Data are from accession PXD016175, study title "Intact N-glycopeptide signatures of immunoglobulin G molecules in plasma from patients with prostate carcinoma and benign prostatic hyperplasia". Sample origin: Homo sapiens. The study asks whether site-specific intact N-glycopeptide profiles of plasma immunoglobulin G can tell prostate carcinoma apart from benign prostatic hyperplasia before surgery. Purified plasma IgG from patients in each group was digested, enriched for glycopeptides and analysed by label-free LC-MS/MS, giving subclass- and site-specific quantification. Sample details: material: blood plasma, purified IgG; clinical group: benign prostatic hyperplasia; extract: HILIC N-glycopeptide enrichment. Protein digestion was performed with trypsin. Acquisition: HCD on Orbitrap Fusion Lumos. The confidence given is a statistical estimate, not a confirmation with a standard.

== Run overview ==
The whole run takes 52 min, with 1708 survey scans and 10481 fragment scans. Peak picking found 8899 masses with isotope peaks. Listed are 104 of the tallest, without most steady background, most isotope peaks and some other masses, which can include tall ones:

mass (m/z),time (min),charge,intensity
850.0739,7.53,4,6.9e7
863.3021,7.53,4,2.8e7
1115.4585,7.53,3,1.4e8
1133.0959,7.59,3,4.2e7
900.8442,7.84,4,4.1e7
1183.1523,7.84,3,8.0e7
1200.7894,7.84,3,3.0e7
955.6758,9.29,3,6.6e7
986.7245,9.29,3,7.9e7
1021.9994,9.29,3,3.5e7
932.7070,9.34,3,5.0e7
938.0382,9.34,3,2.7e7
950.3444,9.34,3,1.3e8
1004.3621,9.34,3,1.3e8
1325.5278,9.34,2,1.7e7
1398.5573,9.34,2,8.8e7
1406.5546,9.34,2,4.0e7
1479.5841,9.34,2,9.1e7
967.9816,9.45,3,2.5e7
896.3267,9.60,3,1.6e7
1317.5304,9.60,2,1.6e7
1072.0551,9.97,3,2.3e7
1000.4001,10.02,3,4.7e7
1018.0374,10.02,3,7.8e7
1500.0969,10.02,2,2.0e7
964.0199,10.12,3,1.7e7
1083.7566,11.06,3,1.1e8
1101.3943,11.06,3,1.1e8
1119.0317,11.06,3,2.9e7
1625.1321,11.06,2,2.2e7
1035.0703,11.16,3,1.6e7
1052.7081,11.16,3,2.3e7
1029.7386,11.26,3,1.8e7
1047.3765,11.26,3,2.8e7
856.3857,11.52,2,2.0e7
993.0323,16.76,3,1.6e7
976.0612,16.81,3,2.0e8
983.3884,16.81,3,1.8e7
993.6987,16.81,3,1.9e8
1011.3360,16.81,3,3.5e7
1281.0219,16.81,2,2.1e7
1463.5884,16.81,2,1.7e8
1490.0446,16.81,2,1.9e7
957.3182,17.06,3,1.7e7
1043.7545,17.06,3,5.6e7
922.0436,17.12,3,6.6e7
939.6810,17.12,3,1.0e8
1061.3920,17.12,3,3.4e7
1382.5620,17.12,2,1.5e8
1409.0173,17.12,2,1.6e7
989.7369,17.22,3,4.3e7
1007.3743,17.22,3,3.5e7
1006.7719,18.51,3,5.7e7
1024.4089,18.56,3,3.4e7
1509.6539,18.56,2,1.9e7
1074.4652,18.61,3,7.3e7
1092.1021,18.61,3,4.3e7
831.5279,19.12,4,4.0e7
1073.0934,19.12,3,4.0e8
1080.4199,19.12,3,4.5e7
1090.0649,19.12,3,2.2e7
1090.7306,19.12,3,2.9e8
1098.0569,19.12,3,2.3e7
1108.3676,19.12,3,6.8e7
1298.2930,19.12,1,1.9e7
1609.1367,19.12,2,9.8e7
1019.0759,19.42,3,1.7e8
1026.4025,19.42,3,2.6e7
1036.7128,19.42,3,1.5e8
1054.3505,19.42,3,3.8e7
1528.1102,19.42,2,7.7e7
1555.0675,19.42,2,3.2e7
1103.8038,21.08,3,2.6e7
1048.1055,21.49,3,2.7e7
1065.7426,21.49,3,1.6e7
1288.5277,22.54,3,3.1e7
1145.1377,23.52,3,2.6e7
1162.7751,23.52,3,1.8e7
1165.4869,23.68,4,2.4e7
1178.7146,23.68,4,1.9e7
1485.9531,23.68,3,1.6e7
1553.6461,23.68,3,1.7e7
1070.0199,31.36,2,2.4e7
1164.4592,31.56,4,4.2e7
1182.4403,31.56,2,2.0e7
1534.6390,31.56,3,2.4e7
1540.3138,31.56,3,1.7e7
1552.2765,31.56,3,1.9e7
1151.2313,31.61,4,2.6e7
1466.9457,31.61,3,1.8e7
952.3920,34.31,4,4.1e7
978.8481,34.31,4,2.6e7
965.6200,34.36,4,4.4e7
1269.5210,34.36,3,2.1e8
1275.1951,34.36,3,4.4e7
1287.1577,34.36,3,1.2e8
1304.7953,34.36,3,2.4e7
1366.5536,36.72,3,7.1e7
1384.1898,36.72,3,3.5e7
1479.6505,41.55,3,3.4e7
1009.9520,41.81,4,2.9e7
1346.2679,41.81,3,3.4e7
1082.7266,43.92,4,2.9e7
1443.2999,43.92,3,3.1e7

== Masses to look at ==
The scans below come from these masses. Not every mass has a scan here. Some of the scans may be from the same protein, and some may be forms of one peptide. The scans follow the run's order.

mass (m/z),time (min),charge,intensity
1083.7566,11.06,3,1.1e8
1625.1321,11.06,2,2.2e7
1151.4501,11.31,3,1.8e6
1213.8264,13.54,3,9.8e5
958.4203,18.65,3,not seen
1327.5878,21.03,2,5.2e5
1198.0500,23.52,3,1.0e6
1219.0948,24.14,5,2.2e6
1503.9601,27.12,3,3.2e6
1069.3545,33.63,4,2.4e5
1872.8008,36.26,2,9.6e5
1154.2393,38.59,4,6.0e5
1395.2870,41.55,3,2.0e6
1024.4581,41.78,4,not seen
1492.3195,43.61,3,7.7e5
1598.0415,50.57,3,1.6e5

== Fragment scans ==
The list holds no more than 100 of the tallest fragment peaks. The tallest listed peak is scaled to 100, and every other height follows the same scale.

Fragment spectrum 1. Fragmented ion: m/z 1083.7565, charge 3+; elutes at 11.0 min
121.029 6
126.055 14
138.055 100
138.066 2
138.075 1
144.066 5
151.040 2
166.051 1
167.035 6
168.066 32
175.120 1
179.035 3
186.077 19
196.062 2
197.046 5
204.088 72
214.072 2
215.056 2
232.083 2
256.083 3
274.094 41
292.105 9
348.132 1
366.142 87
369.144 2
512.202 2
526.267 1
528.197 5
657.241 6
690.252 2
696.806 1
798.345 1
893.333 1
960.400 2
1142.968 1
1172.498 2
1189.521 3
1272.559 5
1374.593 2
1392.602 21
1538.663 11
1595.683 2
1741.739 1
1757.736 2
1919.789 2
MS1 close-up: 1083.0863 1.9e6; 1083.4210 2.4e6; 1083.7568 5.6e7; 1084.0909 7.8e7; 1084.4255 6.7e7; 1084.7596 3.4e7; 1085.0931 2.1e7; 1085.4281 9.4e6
Identified fragments:
175.120  y1 +R
526.267  y4 +STY
369.144  b3-H2O
138.055  HexNAc fragment oxonium
144.066  HexNAc fragment oxonium
168.066  HexNAc-2H2O oxonium
186.077  HexNAc-H2O oxonium
204.088  HexNAc oxonium
274.094  NeuAc-H2O oxonium
292.105  NeuAc oxonium
366.142  HexHexNAc oxonium
512.202  HexHexNAcFuc oxonium
528.197  Hex2HexNAc oxonium
657.241  HexHexNAcNeuAc oxonium
696.806  Y1^2
798.345  Y2^2
960.400  Y4^2
1189.521  Y0
1392.602  Y1
1538.663  Y1+Fuc
1595.683  Y2
1741.739  Y2+Fuc
1757.736  Y3
1919.789  Y4
Peptide call: EEQYN[Glycan:HexNAc4Hex5Fuc1NeuAc1]STYR
Match probability: 0.90

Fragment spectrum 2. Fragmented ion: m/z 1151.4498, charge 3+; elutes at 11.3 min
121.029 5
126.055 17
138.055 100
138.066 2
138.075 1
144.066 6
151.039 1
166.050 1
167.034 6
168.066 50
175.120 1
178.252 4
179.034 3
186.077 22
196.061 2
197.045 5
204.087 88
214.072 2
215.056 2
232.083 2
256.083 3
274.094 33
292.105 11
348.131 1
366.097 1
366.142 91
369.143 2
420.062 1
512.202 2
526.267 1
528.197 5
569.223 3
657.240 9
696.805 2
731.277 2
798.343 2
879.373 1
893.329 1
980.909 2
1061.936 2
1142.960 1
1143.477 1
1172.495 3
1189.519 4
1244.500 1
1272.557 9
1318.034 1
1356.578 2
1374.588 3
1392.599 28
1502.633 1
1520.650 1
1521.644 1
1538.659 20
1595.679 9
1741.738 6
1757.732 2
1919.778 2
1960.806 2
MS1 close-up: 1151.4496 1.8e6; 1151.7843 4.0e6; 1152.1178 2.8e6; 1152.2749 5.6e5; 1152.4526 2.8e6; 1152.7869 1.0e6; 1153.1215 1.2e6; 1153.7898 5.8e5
Identified fragments:
175.120  y1 +R
526.267  y4 +STY
369.143  b3-H2O
138.055  HexNAc fragment oxonium
144.066  HexNAc fragment oxonium
168.066  HexNAc-2H2O oxonium
186.077  HexNAc-H2O oxonium
204.087  HexNAc oxonium
274.094  NeuAc-H2O oxonium
292.105  NeuAc oxonium
366.142  HexHexNAc oxonium
512.202  HexHexNAcFuc oxonium
528.197  Hex2HexNAc oxonium
657.240  HexHexNAcNeuAc oxonium
696.805  Y1^2
798.343  Y2^2
879.373  Y3^2
1189.519  Y0
1392.599  Y1
1538.659  Y1+Fuc
1595.679  Y2
1741.738  Y2+Fuc
1757.732  Y3
1919.778  Y4
Peptide call: EEQYN[Glycan:HexNAc5Hex5Fuc1NeuAc1]STYR
Match probability: 0.90

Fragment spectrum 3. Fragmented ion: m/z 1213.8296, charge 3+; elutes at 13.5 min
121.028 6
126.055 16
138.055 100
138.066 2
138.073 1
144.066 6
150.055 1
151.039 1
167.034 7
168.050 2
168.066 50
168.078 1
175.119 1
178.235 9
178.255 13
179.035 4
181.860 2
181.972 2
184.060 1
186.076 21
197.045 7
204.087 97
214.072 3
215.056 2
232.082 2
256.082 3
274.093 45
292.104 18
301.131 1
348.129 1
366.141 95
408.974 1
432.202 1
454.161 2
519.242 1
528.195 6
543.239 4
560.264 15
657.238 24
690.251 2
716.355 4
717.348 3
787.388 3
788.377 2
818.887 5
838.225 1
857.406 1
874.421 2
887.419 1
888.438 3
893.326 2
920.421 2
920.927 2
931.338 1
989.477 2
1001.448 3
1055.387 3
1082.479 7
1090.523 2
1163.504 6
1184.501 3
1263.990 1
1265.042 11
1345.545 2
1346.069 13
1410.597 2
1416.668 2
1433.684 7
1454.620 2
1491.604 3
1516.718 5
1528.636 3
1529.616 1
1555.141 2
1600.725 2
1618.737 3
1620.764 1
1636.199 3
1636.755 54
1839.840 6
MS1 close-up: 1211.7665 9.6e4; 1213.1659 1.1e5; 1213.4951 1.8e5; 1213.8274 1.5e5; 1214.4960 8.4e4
Identified fragments:
175.119  y1 +R
560.264  y4 +PC[Carbamidomethyl]Q
716.355  y6 +GV
787.388  y7 +A
888.438  y8 +T
989.477  y9 +T
1090.523  y10 +T
874.421  b10
543.239  y4-NH3
857.406  b10-NH3
138.055  HexNAc fragment oxonium
144.066  HexNAc fragment oxonium
168.066  HexNAc-2H2O oxonium
186.076  HexNAc-H2O oxonium
204.087  HexNAc oxonium
274.093  NeuAc-H2O oxonium
292.104  NeuAc oxonium
366.141  HexHexNAc oxonium
528.195  Hex2HexNAc oxonium
657.238  HexHexNAcNeuAc oxonium
717.348  Y0^2
818.887  Y1^2
920.421  Y2^2
1001.448  Y3^2
1082.479  Y4^2
1163.504  Y5^2
1433.684  Y0
1636.755  Y1
1839.840  Y2
920.927  Y2^2 iso1
Peptide call: GTAN[Glycan:HexNAc4Hex5NeuAc2]TTTAGVPC[Carbamidomethyl]QR selected as M+1
Match probability: 0.90

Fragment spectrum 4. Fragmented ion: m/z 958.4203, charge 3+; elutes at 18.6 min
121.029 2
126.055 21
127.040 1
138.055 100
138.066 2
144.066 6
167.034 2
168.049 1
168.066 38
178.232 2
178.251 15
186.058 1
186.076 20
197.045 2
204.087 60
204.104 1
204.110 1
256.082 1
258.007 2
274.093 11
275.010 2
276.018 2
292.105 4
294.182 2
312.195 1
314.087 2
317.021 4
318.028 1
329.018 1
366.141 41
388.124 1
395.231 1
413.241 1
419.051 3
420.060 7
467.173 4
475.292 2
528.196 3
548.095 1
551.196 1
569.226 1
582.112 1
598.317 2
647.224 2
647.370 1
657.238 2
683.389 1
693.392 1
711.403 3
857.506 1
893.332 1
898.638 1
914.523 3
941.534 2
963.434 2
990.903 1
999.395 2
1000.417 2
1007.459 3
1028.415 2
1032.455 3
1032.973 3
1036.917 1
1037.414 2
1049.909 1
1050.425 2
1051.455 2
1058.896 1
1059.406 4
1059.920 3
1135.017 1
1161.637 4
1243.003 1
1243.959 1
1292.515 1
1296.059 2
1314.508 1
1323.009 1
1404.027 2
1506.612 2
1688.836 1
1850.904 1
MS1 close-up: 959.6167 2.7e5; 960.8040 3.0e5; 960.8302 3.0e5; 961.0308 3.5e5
Identified fragments:
475.292  y4
647.370  y6 +TA
857.506  y8 +PL
312.195  b3 +TPL
413.241  b4 +T
598.317  b6 +AN
711.403  b7 +I
294.182  b3-H2O
395.231  b4-H2O
693.392  b7-H2O
138.055  HexNAc fragment oxonium
144.066  HexNAc fragment oxonium
168.066  HexNAc-2H2O oxonium
186.076  HexNAc-H2O oxonium
204.087  HexNAc oxonium
274.093  NeuAc-H2O oxonium
292.105  NeuAc oxonium
366.141  HexHexNAc oxonium
528.196  Hex2HexNAc oxonium
657.238  HexHexNAcNeuAc oxonium
1161.637  Y1
1688.836  Y4
1850.904  Y5
Peptide call: TPLTAN[Glycan:HexNAc4Hex5NeuAc1]ITK selected as M+1
Match probability: 0.90

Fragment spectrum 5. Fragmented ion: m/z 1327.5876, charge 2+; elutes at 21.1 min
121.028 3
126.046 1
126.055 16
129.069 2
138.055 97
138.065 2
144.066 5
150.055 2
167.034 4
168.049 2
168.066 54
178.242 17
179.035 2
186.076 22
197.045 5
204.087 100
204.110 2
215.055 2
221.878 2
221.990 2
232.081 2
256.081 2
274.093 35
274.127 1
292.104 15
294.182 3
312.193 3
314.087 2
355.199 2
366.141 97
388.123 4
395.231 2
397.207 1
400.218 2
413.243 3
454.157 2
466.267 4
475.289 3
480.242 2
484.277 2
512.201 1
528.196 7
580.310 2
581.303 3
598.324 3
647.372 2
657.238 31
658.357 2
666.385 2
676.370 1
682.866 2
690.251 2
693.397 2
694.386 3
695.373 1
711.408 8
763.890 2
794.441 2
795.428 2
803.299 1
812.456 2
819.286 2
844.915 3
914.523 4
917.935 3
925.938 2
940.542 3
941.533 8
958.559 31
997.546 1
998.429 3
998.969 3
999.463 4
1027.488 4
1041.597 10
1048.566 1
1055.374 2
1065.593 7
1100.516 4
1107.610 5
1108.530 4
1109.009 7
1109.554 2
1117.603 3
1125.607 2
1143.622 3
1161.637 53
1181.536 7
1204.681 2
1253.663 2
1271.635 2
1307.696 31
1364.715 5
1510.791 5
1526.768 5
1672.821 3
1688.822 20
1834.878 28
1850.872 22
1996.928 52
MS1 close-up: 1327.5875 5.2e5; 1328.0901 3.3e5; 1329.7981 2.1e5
Identified fragments:
475.289  y4
647.372  y6 +TA
312.193  b3 +TPL
413.243  b4 +T
484.277  b5 +A
598.324  b6 +N
711.408  b7 +I
812.456  b8 +T
294.182  b3-H2O
395.231  b4-H2O
466.267  b5-H2O
580.310  b6-H2O
581.303  b6-NH3
693.397  b7-H2O
694.386  b7-NH3
794.441  b8-H2O
795.428  b8-NH3
138.055  HexNAc fragment oxonium
144.066  HexNAc fragment oxonium
168.066  HexNAc-2H2O oxonium
186.076  HexNAc-H2O oxonium
204.087  HexNAc oxonium
274.093  NeuAc-H2O oxonium
292.104  NeuAc oxonium
366.141  HexHexNAc oxonium
512.201  HexHexNAcFuc oxonium
528.196  Hex2HexNAc oxonium
657.238  HexHexNAcNeuAc oxonium
682.866  Y2^2
763.890  Y3^2
844.915  Y4^2
925.938  Y5^2
958.559  Y0
1161.637  Y1
1307.696  Y1+Fuc
1364.715  Y2
1510.791  Y2+Fuc
1526.768  Y3
1688.822  Y4
1850.872  Y5
400.218  LTAN internal
Peptide call: TPLTAN[Glycan:HexNAc3Hex4Fuc1NeuAc1]ITK selected as M+1
Match probability: 0.90

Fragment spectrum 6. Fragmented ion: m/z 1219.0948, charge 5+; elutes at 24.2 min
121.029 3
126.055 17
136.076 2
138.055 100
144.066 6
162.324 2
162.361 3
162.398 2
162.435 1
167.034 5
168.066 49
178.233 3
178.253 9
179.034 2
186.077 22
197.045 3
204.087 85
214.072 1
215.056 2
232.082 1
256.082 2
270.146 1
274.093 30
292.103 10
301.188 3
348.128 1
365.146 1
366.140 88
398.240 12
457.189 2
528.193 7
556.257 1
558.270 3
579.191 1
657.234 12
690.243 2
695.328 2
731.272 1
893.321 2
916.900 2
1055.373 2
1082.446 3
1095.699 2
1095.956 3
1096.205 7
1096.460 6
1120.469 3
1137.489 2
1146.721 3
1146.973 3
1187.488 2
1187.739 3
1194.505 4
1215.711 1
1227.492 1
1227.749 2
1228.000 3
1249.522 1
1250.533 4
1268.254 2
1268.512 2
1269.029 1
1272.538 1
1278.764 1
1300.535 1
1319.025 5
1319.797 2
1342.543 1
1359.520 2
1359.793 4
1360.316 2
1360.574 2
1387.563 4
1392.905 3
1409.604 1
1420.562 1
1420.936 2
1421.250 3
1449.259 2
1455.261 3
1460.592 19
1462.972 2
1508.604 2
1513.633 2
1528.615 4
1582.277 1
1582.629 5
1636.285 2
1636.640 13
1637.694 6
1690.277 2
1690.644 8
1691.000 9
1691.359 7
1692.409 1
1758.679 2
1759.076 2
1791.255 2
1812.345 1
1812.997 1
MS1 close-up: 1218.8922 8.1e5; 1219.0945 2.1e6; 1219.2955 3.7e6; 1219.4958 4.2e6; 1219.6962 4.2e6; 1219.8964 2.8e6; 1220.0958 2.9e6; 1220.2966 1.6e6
Identified fragments:
301.188  y3 +PGK
398.240  y4 +P
558.270  y5 +C[Carbamidomethyl]
695.328  y6 +H
1120.469  y10
1249.522  y11 +E
1508.604  y13 +C[Carbamidomethyl]V
916.900  y16^2 +PVQ
1137.489  y20^2
1250.533  y22^2 +PE
1513.633  y26^2
1791.255  y31^2
1194.505  y31^3
1300.535  y34^3 +SC[Carbamidomethyl]A
365.146  b3 +YNS
1637.694  b28^2
579.191  b5-NH3
138.055  HexNAc fragment oxonium
144.066  HexNAc fragment oxonium
168.066  HexNAc-2H2O oxonium
186.077  HexNAc-H2O oxonium
204.087  HexNAc oxonium
274.093  NeuAc-H2O oxonium
292.103  NeuAc oxonium
366.140  HexHexNAc oxonium
528.193  Hex2HexNAc oxonium
657.234  HexHexNAcNeuAc oxonium
1095.699  Y1^4
1227.492  Y4^4
1392.905  Y0^3
1460.592  Y1^3
136.076  imm Y
1095.956  Y1^4 iso1
1096.205  Y1^4 iso2
1096.460  Y1^4 iso3
1227.749  Y4^4 iso1
1228.000  Y4^4 iso2
Peptide call: YN[Glycan:HexNAc4Hex5NeuAc1]SC[Carbamidomethyl]APAC[Carbamidomethyl]QVTC[Carbamidomethyl]QHPEPLAC[Carbamidomethyl]PVQC[Carbamidomethyl]VEGC[Carbamidomethyl]HAHC[Carbamidomethyl]PPGK selected as M+1
Match probability: 0.90

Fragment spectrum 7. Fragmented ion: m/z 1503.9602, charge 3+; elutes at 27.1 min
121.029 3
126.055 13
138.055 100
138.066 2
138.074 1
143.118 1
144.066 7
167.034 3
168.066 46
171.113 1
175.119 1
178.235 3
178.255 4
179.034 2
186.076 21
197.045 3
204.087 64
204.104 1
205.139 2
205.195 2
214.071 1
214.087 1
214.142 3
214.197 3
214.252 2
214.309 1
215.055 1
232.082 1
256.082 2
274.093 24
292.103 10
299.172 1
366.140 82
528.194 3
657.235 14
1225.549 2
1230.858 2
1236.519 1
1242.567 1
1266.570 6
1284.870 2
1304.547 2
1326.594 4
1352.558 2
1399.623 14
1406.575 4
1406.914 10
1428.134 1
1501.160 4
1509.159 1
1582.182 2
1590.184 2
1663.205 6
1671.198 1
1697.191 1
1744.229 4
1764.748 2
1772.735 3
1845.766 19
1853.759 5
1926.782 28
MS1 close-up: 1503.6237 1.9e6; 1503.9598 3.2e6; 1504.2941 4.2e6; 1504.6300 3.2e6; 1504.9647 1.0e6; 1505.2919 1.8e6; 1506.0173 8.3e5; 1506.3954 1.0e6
Identified fragments: no assignments
Peptide call: unassigned

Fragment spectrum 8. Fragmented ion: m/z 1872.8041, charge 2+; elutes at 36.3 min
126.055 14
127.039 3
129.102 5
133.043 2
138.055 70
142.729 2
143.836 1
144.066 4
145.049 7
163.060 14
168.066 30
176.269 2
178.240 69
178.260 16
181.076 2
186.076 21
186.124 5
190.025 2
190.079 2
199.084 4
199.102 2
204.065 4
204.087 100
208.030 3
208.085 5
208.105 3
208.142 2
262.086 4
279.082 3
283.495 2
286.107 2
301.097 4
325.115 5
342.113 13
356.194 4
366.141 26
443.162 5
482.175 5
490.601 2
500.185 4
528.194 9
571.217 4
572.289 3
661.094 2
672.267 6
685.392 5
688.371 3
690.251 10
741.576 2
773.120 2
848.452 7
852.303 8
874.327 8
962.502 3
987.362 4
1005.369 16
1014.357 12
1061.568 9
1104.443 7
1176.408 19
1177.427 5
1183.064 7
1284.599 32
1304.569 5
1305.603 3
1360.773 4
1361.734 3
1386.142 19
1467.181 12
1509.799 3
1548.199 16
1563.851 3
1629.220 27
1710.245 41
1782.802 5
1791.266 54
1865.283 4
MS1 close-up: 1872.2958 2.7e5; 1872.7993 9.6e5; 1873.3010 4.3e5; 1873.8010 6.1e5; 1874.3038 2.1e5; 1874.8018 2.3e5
Identified fragments:
342.113  y2 +C[Carbamidomethyl]Y
443.162  y3 +T
500.185  y4 +G
571.217  y5 +A
672.267  y6 +T
874.327  y8 +SD
1005.369  y9 +M
1104.443  y10 +V
1304.569  y12 +SL
685.392  b7
848.452  b8 +Y
962.502  b9 +N
1061.568  b10 +V
1360.773  b13 +SLV
482.175  y4-H2O
987.362  y9-H2O
356.194  b4-H2O
138.055  HexNAc fragment oxonium
144.066  HexNAc fragment oxonium
168.066  HexNAc-2H2O oxonium
186.076  HexNAc-H2O oxonium
204.087  HexNAc oxonium
366.141  HexHexNAc oxonium
528.194  Hex2HexNAc oxonium
1183.064  Y0^2
1284.599  Y1^2
1386.142  Y2^2
1467.181  Y3^2
1548.199  Y4^2
1629.220  Y5^2
186.124  GK internal
262.086  TC[Carbamidomethyl] internal
688.371  PTLYNV internal
133.043  imm C(cam)
Peptide call: STGKPTLYN[Glycan:HexNAc2Hex6]VSLVMSDTAGTC[Carbamidomethyl]Y selected as M+1
Match probability: 0.90

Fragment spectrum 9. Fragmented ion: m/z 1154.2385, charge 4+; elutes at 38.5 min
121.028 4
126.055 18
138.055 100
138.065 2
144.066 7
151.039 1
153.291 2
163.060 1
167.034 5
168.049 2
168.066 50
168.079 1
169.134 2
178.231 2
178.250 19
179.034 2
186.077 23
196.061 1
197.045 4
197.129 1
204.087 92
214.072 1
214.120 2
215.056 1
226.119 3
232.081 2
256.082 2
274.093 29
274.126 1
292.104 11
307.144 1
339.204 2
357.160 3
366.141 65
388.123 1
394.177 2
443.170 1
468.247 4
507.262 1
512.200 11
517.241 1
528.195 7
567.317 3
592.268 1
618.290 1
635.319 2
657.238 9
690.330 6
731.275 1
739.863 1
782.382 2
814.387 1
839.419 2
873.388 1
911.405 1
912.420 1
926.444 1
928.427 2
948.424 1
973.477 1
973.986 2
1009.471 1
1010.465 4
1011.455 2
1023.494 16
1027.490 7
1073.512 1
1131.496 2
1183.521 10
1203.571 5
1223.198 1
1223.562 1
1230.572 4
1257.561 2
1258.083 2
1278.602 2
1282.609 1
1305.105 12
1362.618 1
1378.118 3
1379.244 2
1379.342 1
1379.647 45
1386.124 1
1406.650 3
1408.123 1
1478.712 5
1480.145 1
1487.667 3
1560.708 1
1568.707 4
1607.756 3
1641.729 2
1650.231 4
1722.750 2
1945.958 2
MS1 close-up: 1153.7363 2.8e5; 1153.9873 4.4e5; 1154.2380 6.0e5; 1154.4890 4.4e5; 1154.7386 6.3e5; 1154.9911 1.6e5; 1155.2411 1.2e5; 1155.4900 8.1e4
Identified fragments:
307.144  y2 +C[Carbamidomethyl]K
394.177  y3 +S
507.262  y4 +L
635.319  y5 +Q
782.382  y6 +F
839.419  y7 +G
926.444  y8 +S
1023.494  y9 +P
1183.521  y10 +C[Carbamidomethyl]
592.268  y10^2
1282.609  y11 +V
1379.647  y12 +P
690.330  y12^2
1478.712  y13 +V
739.863  y13^2
1607.756  y14 +E
1945.958  y17 +PQL
973.477  y17^2
214.120  b2 +NV
928.427  b8
1027.490  b9 +V
618.290  y5-NH3
1362.618  y12-NH3
443.170  b4-H2O
911.405  b8-NH3
1009.471  b9-H2O
1010.465  b9-NH3
138.055  HexNAc fragment oxonium
144.066  HexNAc fragment oxonium
168.066  HexNAc-2H2O oxonium
186.077  HexNAc-H2O oxonium
204.087  HexNAc oxonium
274.093  NeuAc-H2O oxonium
292.104  NeuAc oxonium
366.141  HexHexNAc oxonium
512.200  HexHexNAcFuc oxonium
528.195  Hex2HexNAc oxonium
657.238  HexHexNAcNeuAc oxonium
1203.571  Y0^2
1305.105  Y1^2
1378.118  Y1+Fuc^2
1406.650  Y2^2
1487.667  Y3^2
1568.707  Y4^2
169.134  VP-CO internal
197.129  VP internal
226.119  PQ internal
339.204  PQL internal
357.160  PVC[Carbamidomethyl] internal
468.247  PQLE internal
517.241  PSGFQ internal
567.317  PQLEV internal
973.986  y17^2 iso1
Peptide call: NVSC[Carbamidomethyl]PQLEVPVC[Carbamidomethyl]PSGFQLSC[Carbamidomethyl]K, glycosylated (about 2206 Da of glycan, composition uncertain), taking the precursor as the M+2 isotope peak
Match probability: 0.90

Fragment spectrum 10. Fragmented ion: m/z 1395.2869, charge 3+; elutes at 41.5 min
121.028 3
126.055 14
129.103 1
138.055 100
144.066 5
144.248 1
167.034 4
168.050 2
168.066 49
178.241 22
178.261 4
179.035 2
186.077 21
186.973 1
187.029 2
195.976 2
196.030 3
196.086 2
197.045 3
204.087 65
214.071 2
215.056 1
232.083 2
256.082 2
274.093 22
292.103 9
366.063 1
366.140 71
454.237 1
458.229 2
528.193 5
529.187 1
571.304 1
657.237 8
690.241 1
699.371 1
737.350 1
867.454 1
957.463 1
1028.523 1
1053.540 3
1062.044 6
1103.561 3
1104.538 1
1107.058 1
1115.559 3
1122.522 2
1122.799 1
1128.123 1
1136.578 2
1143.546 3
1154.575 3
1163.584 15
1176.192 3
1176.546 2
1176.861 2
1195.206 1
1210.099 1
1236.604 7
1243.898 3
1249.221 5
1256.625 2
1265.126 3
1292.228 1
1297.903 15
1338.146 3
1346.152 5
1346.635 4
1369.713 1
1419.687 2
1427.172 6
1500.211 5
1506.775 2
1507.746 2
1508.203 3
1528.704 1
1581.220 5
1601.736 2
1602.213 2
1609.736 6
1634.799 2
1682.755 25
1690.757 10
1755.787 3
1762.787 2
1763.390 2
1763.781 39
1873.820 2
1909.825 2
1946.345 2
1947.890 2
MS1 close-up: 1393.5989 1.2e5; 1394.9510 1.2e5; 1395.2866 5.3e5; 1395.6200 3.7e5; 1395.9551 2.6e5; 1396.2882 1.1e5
Identified fragments:
867.454  y7
458.229  b4
571.304  b5 +L
699.371  b6 +Q
1028.523  b9 +SLE
1143.546  b10 +D
1256.625  b11 +I
1369.713  b12 +L
1506.775  b13 +H
129.103  y1-H2O
737.350  y6-NH3
1115.559  a10
138.055  HexNAc fragment oxonium
144.066  HexNAc fragment oxonium
168.066  HexNAc-2H2O oxonium
186.077  HexNAc-H2O oxonium
204.087  HexNAc oxonium
274.093  NeuAc-H2O oxonium
292.103  NeuAc oxonium
366.140  HexHexNAc oxonium
528.193  Hex2HexNAc oxonium
657.237  HexHexNAcNeuAc oxonium
1062.044  Y0^2
1163.584  Y1^2
1236.604  Y1+Fuc^2
1265.126  Y2^2
1338.146  Y2+Fuc^2
1346.152  Y3^2
1427.172  Y4^2
1508.203  Y5^2
Peptide call: VDKDLQSLEDILHQVEN[Glycan:HexNAc4Hex5Fuc1NeuAc1]K selected as M+1
Match probability: 0.90

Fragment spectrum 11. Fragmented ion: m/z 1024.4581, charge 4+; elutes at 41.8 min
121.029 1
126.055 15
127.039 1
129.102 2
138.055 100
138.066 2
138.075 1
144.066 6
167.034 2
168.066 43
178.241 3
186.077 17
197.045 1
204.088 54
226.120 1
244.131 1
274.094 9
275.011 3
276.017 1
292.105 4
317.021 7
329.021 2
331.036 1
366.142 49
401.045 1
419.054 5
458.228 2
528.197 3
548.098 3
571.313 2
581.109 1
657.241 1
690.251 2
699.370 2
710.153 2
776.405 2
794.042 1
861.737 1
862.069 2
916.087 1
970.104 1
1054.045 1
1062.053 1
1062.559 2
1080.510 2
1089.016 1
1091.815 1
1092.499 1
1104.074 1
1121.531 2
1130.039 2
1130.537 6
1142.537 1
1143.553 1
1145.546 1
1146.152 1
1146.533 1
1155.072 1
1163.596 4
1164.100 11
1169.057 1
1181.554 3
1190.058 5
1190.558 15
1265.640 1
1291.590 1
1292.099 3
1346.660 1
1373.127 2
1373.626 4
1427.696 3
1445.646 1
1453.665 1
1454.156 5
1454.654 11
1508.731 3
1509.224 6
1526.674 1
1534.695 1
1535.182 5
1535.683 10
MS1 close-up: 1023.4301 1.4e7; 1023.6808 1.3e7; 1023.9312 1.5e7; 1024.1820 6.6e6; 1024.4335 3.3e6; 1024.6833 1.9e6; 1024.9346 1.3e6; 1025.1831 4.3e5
Identified fragments:
458.228  b4
571.313  b5 +L
699.370  b6 +Q
1143.553  b10
129.102  y1-H2O
244.131  y2-NH3
138.055  HexNAc fragment oxonium
144.066  HexNAc fragment oxonium
168.066  HexNAc-2H2O oxonium
186.077  HexNAc-H2O oxonium
204.088  HexNAc oxonium
366.142  HexHexNAc oxonium
528.197  Hex2HexNAc oxonium
1062.053  Y0^2
1163.596  Y1^2
1062.559  Y0^2 iso1
Peptide call: VDKDLQSLEDILHQVENK, glycosylated (about 1972 Da of glycan, composition uncertain)
Match probability: 0.90

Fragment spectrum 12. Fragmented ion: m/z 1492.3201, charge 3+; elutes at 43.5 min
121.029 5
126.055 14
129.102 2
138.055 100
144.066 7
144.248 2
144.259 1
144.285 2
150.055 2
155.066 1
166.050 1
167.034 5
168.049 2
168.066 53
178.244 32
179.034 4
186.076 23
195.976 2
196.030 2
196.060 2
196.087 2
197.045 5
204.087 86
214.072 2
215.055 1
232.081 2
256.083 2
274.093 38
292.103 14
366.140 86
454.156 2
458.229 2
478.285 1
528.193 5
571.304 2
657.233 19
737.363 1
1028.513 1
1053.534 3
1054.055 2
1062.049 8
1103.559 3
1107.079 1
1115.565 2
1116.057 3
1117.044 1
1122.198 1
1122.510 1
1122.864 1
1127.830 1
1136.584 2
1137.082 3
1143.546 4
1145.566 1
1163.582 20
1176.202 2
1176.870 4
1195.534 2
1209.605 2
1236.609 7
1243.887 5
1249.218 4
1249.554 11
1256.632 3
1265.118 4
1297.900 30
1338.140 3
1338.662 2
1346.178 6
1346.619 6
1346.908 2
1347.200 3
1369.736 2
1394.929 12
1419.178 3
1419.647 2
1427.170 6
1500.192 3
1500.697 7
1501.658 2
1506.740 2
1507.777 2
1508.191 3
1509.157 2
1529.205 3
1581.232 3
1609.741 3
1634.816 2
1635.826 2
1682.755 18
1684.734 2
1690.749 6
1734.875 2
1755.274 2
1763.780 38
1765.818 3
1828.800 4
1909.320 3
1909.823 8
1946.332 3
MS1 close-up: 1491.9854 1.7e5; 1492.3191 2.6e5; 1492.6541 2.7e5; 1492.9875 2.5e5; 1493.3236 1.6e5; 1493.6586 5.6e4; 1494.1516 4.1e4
Identified fragments:
458.229  b4
571.304  b5 +L
1028.513  b9
1143.546  b10 +D
1256.632  b11 +I
1369.736  b12 +L
1634.816  b14 +HQ
129.102  y1-H2O
737.363  y6-NH3
138.055  HexNAc fragment oxonium
144.066  HexNAc fragment oxonium
168.066  HexNAc-2H2O oxonium
186.076  HexNAc-H2O oxonium
204.087  HexNAc oxonium
274.093  NeuAc-H2O oxonium
292.103  NeuAc oxonium
366.140  HexHexNAc oxonium
528.193  Hex2HexNAc oxonium
657.233  HexHexNAcNeuAc oxonium
1062.049  Y0^2
1163.582  Y1^2
1236.609  Y1+Fuc^2
1265.118  Y2^2
1338.140  Y2+Fuc^2
1346.178  Y3^2
1427.170  Y4^2
1508.191  Y5^2
1635.826  b14 iso1
Peptide call: VDKDLQSLEDILHQVEN[Glycan:HexNAc4Hex5Fuc1NeuAc2]K selected as M+1
Match probability: 0.90

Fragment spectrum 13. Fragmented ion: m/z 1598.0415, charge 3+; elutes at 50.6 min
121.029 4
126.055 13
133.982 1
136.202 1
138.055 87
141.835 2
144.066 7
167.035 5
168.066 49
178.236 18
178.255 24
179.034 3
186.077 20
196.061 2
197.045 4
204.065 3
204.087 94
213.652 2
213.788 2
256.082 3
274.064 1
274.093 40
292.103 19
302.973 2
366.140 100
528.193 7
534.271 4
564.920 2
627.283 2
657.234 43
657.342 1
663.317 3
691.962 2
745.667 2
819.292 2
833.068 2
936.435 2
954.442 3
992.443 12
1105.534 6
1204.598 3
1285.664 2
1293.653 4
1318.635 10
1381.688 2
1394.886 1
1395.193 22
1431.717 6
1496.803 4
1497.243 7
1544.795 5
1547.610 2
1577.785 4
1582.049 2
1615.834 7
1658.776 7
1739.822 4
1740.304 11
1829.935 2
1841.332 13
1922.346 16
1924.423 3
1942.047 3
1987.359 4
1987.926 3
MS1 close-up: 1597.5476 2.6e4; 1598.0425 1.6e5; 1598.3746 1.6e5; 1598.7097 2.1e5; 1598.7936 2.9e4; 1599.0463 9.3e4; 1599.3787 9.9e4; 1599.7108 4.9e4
Identified fragments:
534.271  y4
663.317  y5 +E
992.443  y8 +SNQ
1105.534  y9 +I
1204.598  y10 +V
1318.635  y11 +N
1431.717  y12 +L
1544.795  y13 +L
1615.834  y14 +A
1942.047  y17 +LNV
627.283  b7-H2O
954.442  b10-NH3
138.055  HexNAc fragment oxonium
144.066  HexNAc fragment oxonium
168.066  HexNAc-2H2O oxonium
186.077  HexNAc-H2O oxonium
204.087  HexNAc oxonium
274.093  NeuAc-H2O oxonium
292.103  NeuAc oxonium
366.140  HexHexNAc oxonium
528.193  Hex2HexNAc oxonium
657.234  HexHexNAcNeuAc oxonium
1293.653  Y0^2
1395.193  Y1^2
1577.785  Y3^2
1658.776  Y4^2
1739.822  Y5^2
Peptide call: GTGN[Glycan:HexNAc4Hex5NeuAc2]DTVLNVALLNVISNQEC[Carbamidomethyl]NIK selected as M+1
Match probability: 0.90

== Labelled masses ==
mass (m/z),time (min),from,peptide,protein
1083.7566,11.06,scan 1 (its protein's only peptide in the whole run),EEQYN[Glycan:HexNAc4Hex5Fuc1NeuAc1]STYR,Immunoglobulin gamma-1 heavy chain (P0DOX5) (or a close relative) (rests on one peptide)
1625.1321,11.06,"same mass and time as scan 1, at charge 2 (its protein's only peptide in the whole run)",EEQYN[Glycan:HexNAc4Hex5Fuc1NeuAc1]STYR,Immunoglobulin gamma-1 heavy chain (P0DOX5) (or a close relative) (rests on one peptide)
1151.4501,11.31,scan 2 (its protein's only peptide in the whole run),EEQYN[Glycan:HexNAc5Hex5Fuc1NeuAc1]STYR,Immunoglobulin gamma-1 heavy chain (P0DOX5) (or a close relative) (rests on one peptide)
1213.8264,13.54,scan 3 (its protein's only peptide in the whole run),GTAN[Glycan:HexNAc4Hex5NeuAc2]TTTAGVPC[Carbamidomethyl]QR selected as M+1,MST1 (rests on one peptide)
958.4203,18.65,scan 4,TPLTAN[Glycan:HexNAc4Hex5NeuAc1]ITK selected as M+1,Immunoglobulin alpha-2 heavy chain (P0DOX2) (or a close relative)
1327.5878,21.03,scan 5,TPLTAN[Glycan:HexNAc3Hex4Fuc1NeuAc1]ITK selected as M+1,Immunoglobulin alpha-2 heavy chain (P0DOX2) (or a close relative)
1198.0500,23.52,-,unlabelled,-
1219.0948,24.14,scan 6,YN[Glycan:HexNAc4Hex5NeuAc1]SC[Carbamidomethyl]APAC[Carbamidomethyl]QVTC[Carbamidomethyl]QHPEPLAC[Carbamidomethyl]PVQC[Carbamidomethyl]VEGC[Carbamidomethyl]HAHC[Carbamidomethyl]PPGK selected as M+1,VWF
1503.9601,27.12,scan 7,unlabelled,-
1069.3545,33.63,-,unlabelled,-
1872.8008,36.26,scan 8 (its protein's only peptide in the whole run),STGKPTLYN[Glycan:HexNAc2Hex6]VSLVMSDTAGTC[Carbamidomethyl]Y selected as M+1,Immunoglobulin mu heavy chain (P0DOX6) (rests on one peptide)
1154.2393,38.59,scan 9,"NVSC[Carbamidomethyl]PQLEVPVC[Carbamidomethyl]PSGFQLSC[Carbamidomethyl]K, glycosylated (about 2206 Da of glycan, composition uncertain), taking the precursor as the M+2 isotope peak",VWF
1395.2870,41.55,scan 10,VDKDLQSLEDILHQVEN[Glycan:HexNAc4Hex5Fuc1NeuAc1]K selected as M+1,FGG
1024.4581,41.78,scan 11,"VDKDLQSLEDILHQVENK with an N-glycan of about 1972 Da, composition not settled",FGG
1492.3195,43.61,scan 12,VDKDLQSLEDILHQVEN[Glycan:HexNAc4Hex5Fuc1NeuAc2]K selected as M+1,FGG
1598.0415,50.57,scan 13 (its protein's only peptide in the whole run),GTGN[Glycan:HexNAc4Hex5NeuAc2]DTVLNVALLNVISNQEC[Carbamidomethyl]NIK selected as M+1,MST1 (or a close relative) (rests on one peptide)

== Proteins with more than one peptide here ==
- Scans 3 and 13: 2 peptides of Hepatocyte growth factor-like protein (MST1, P26927). These scans cover residues 293-306 and 612-635 of its 711 residues. 1 of the peptides could also come from a close relative.
- Scans 6 and 9: 2 peptides of von Willebrand factor (VWF, P04275). These scans cover residues 1146-1181 and 2546-2566 of its 2813 residues.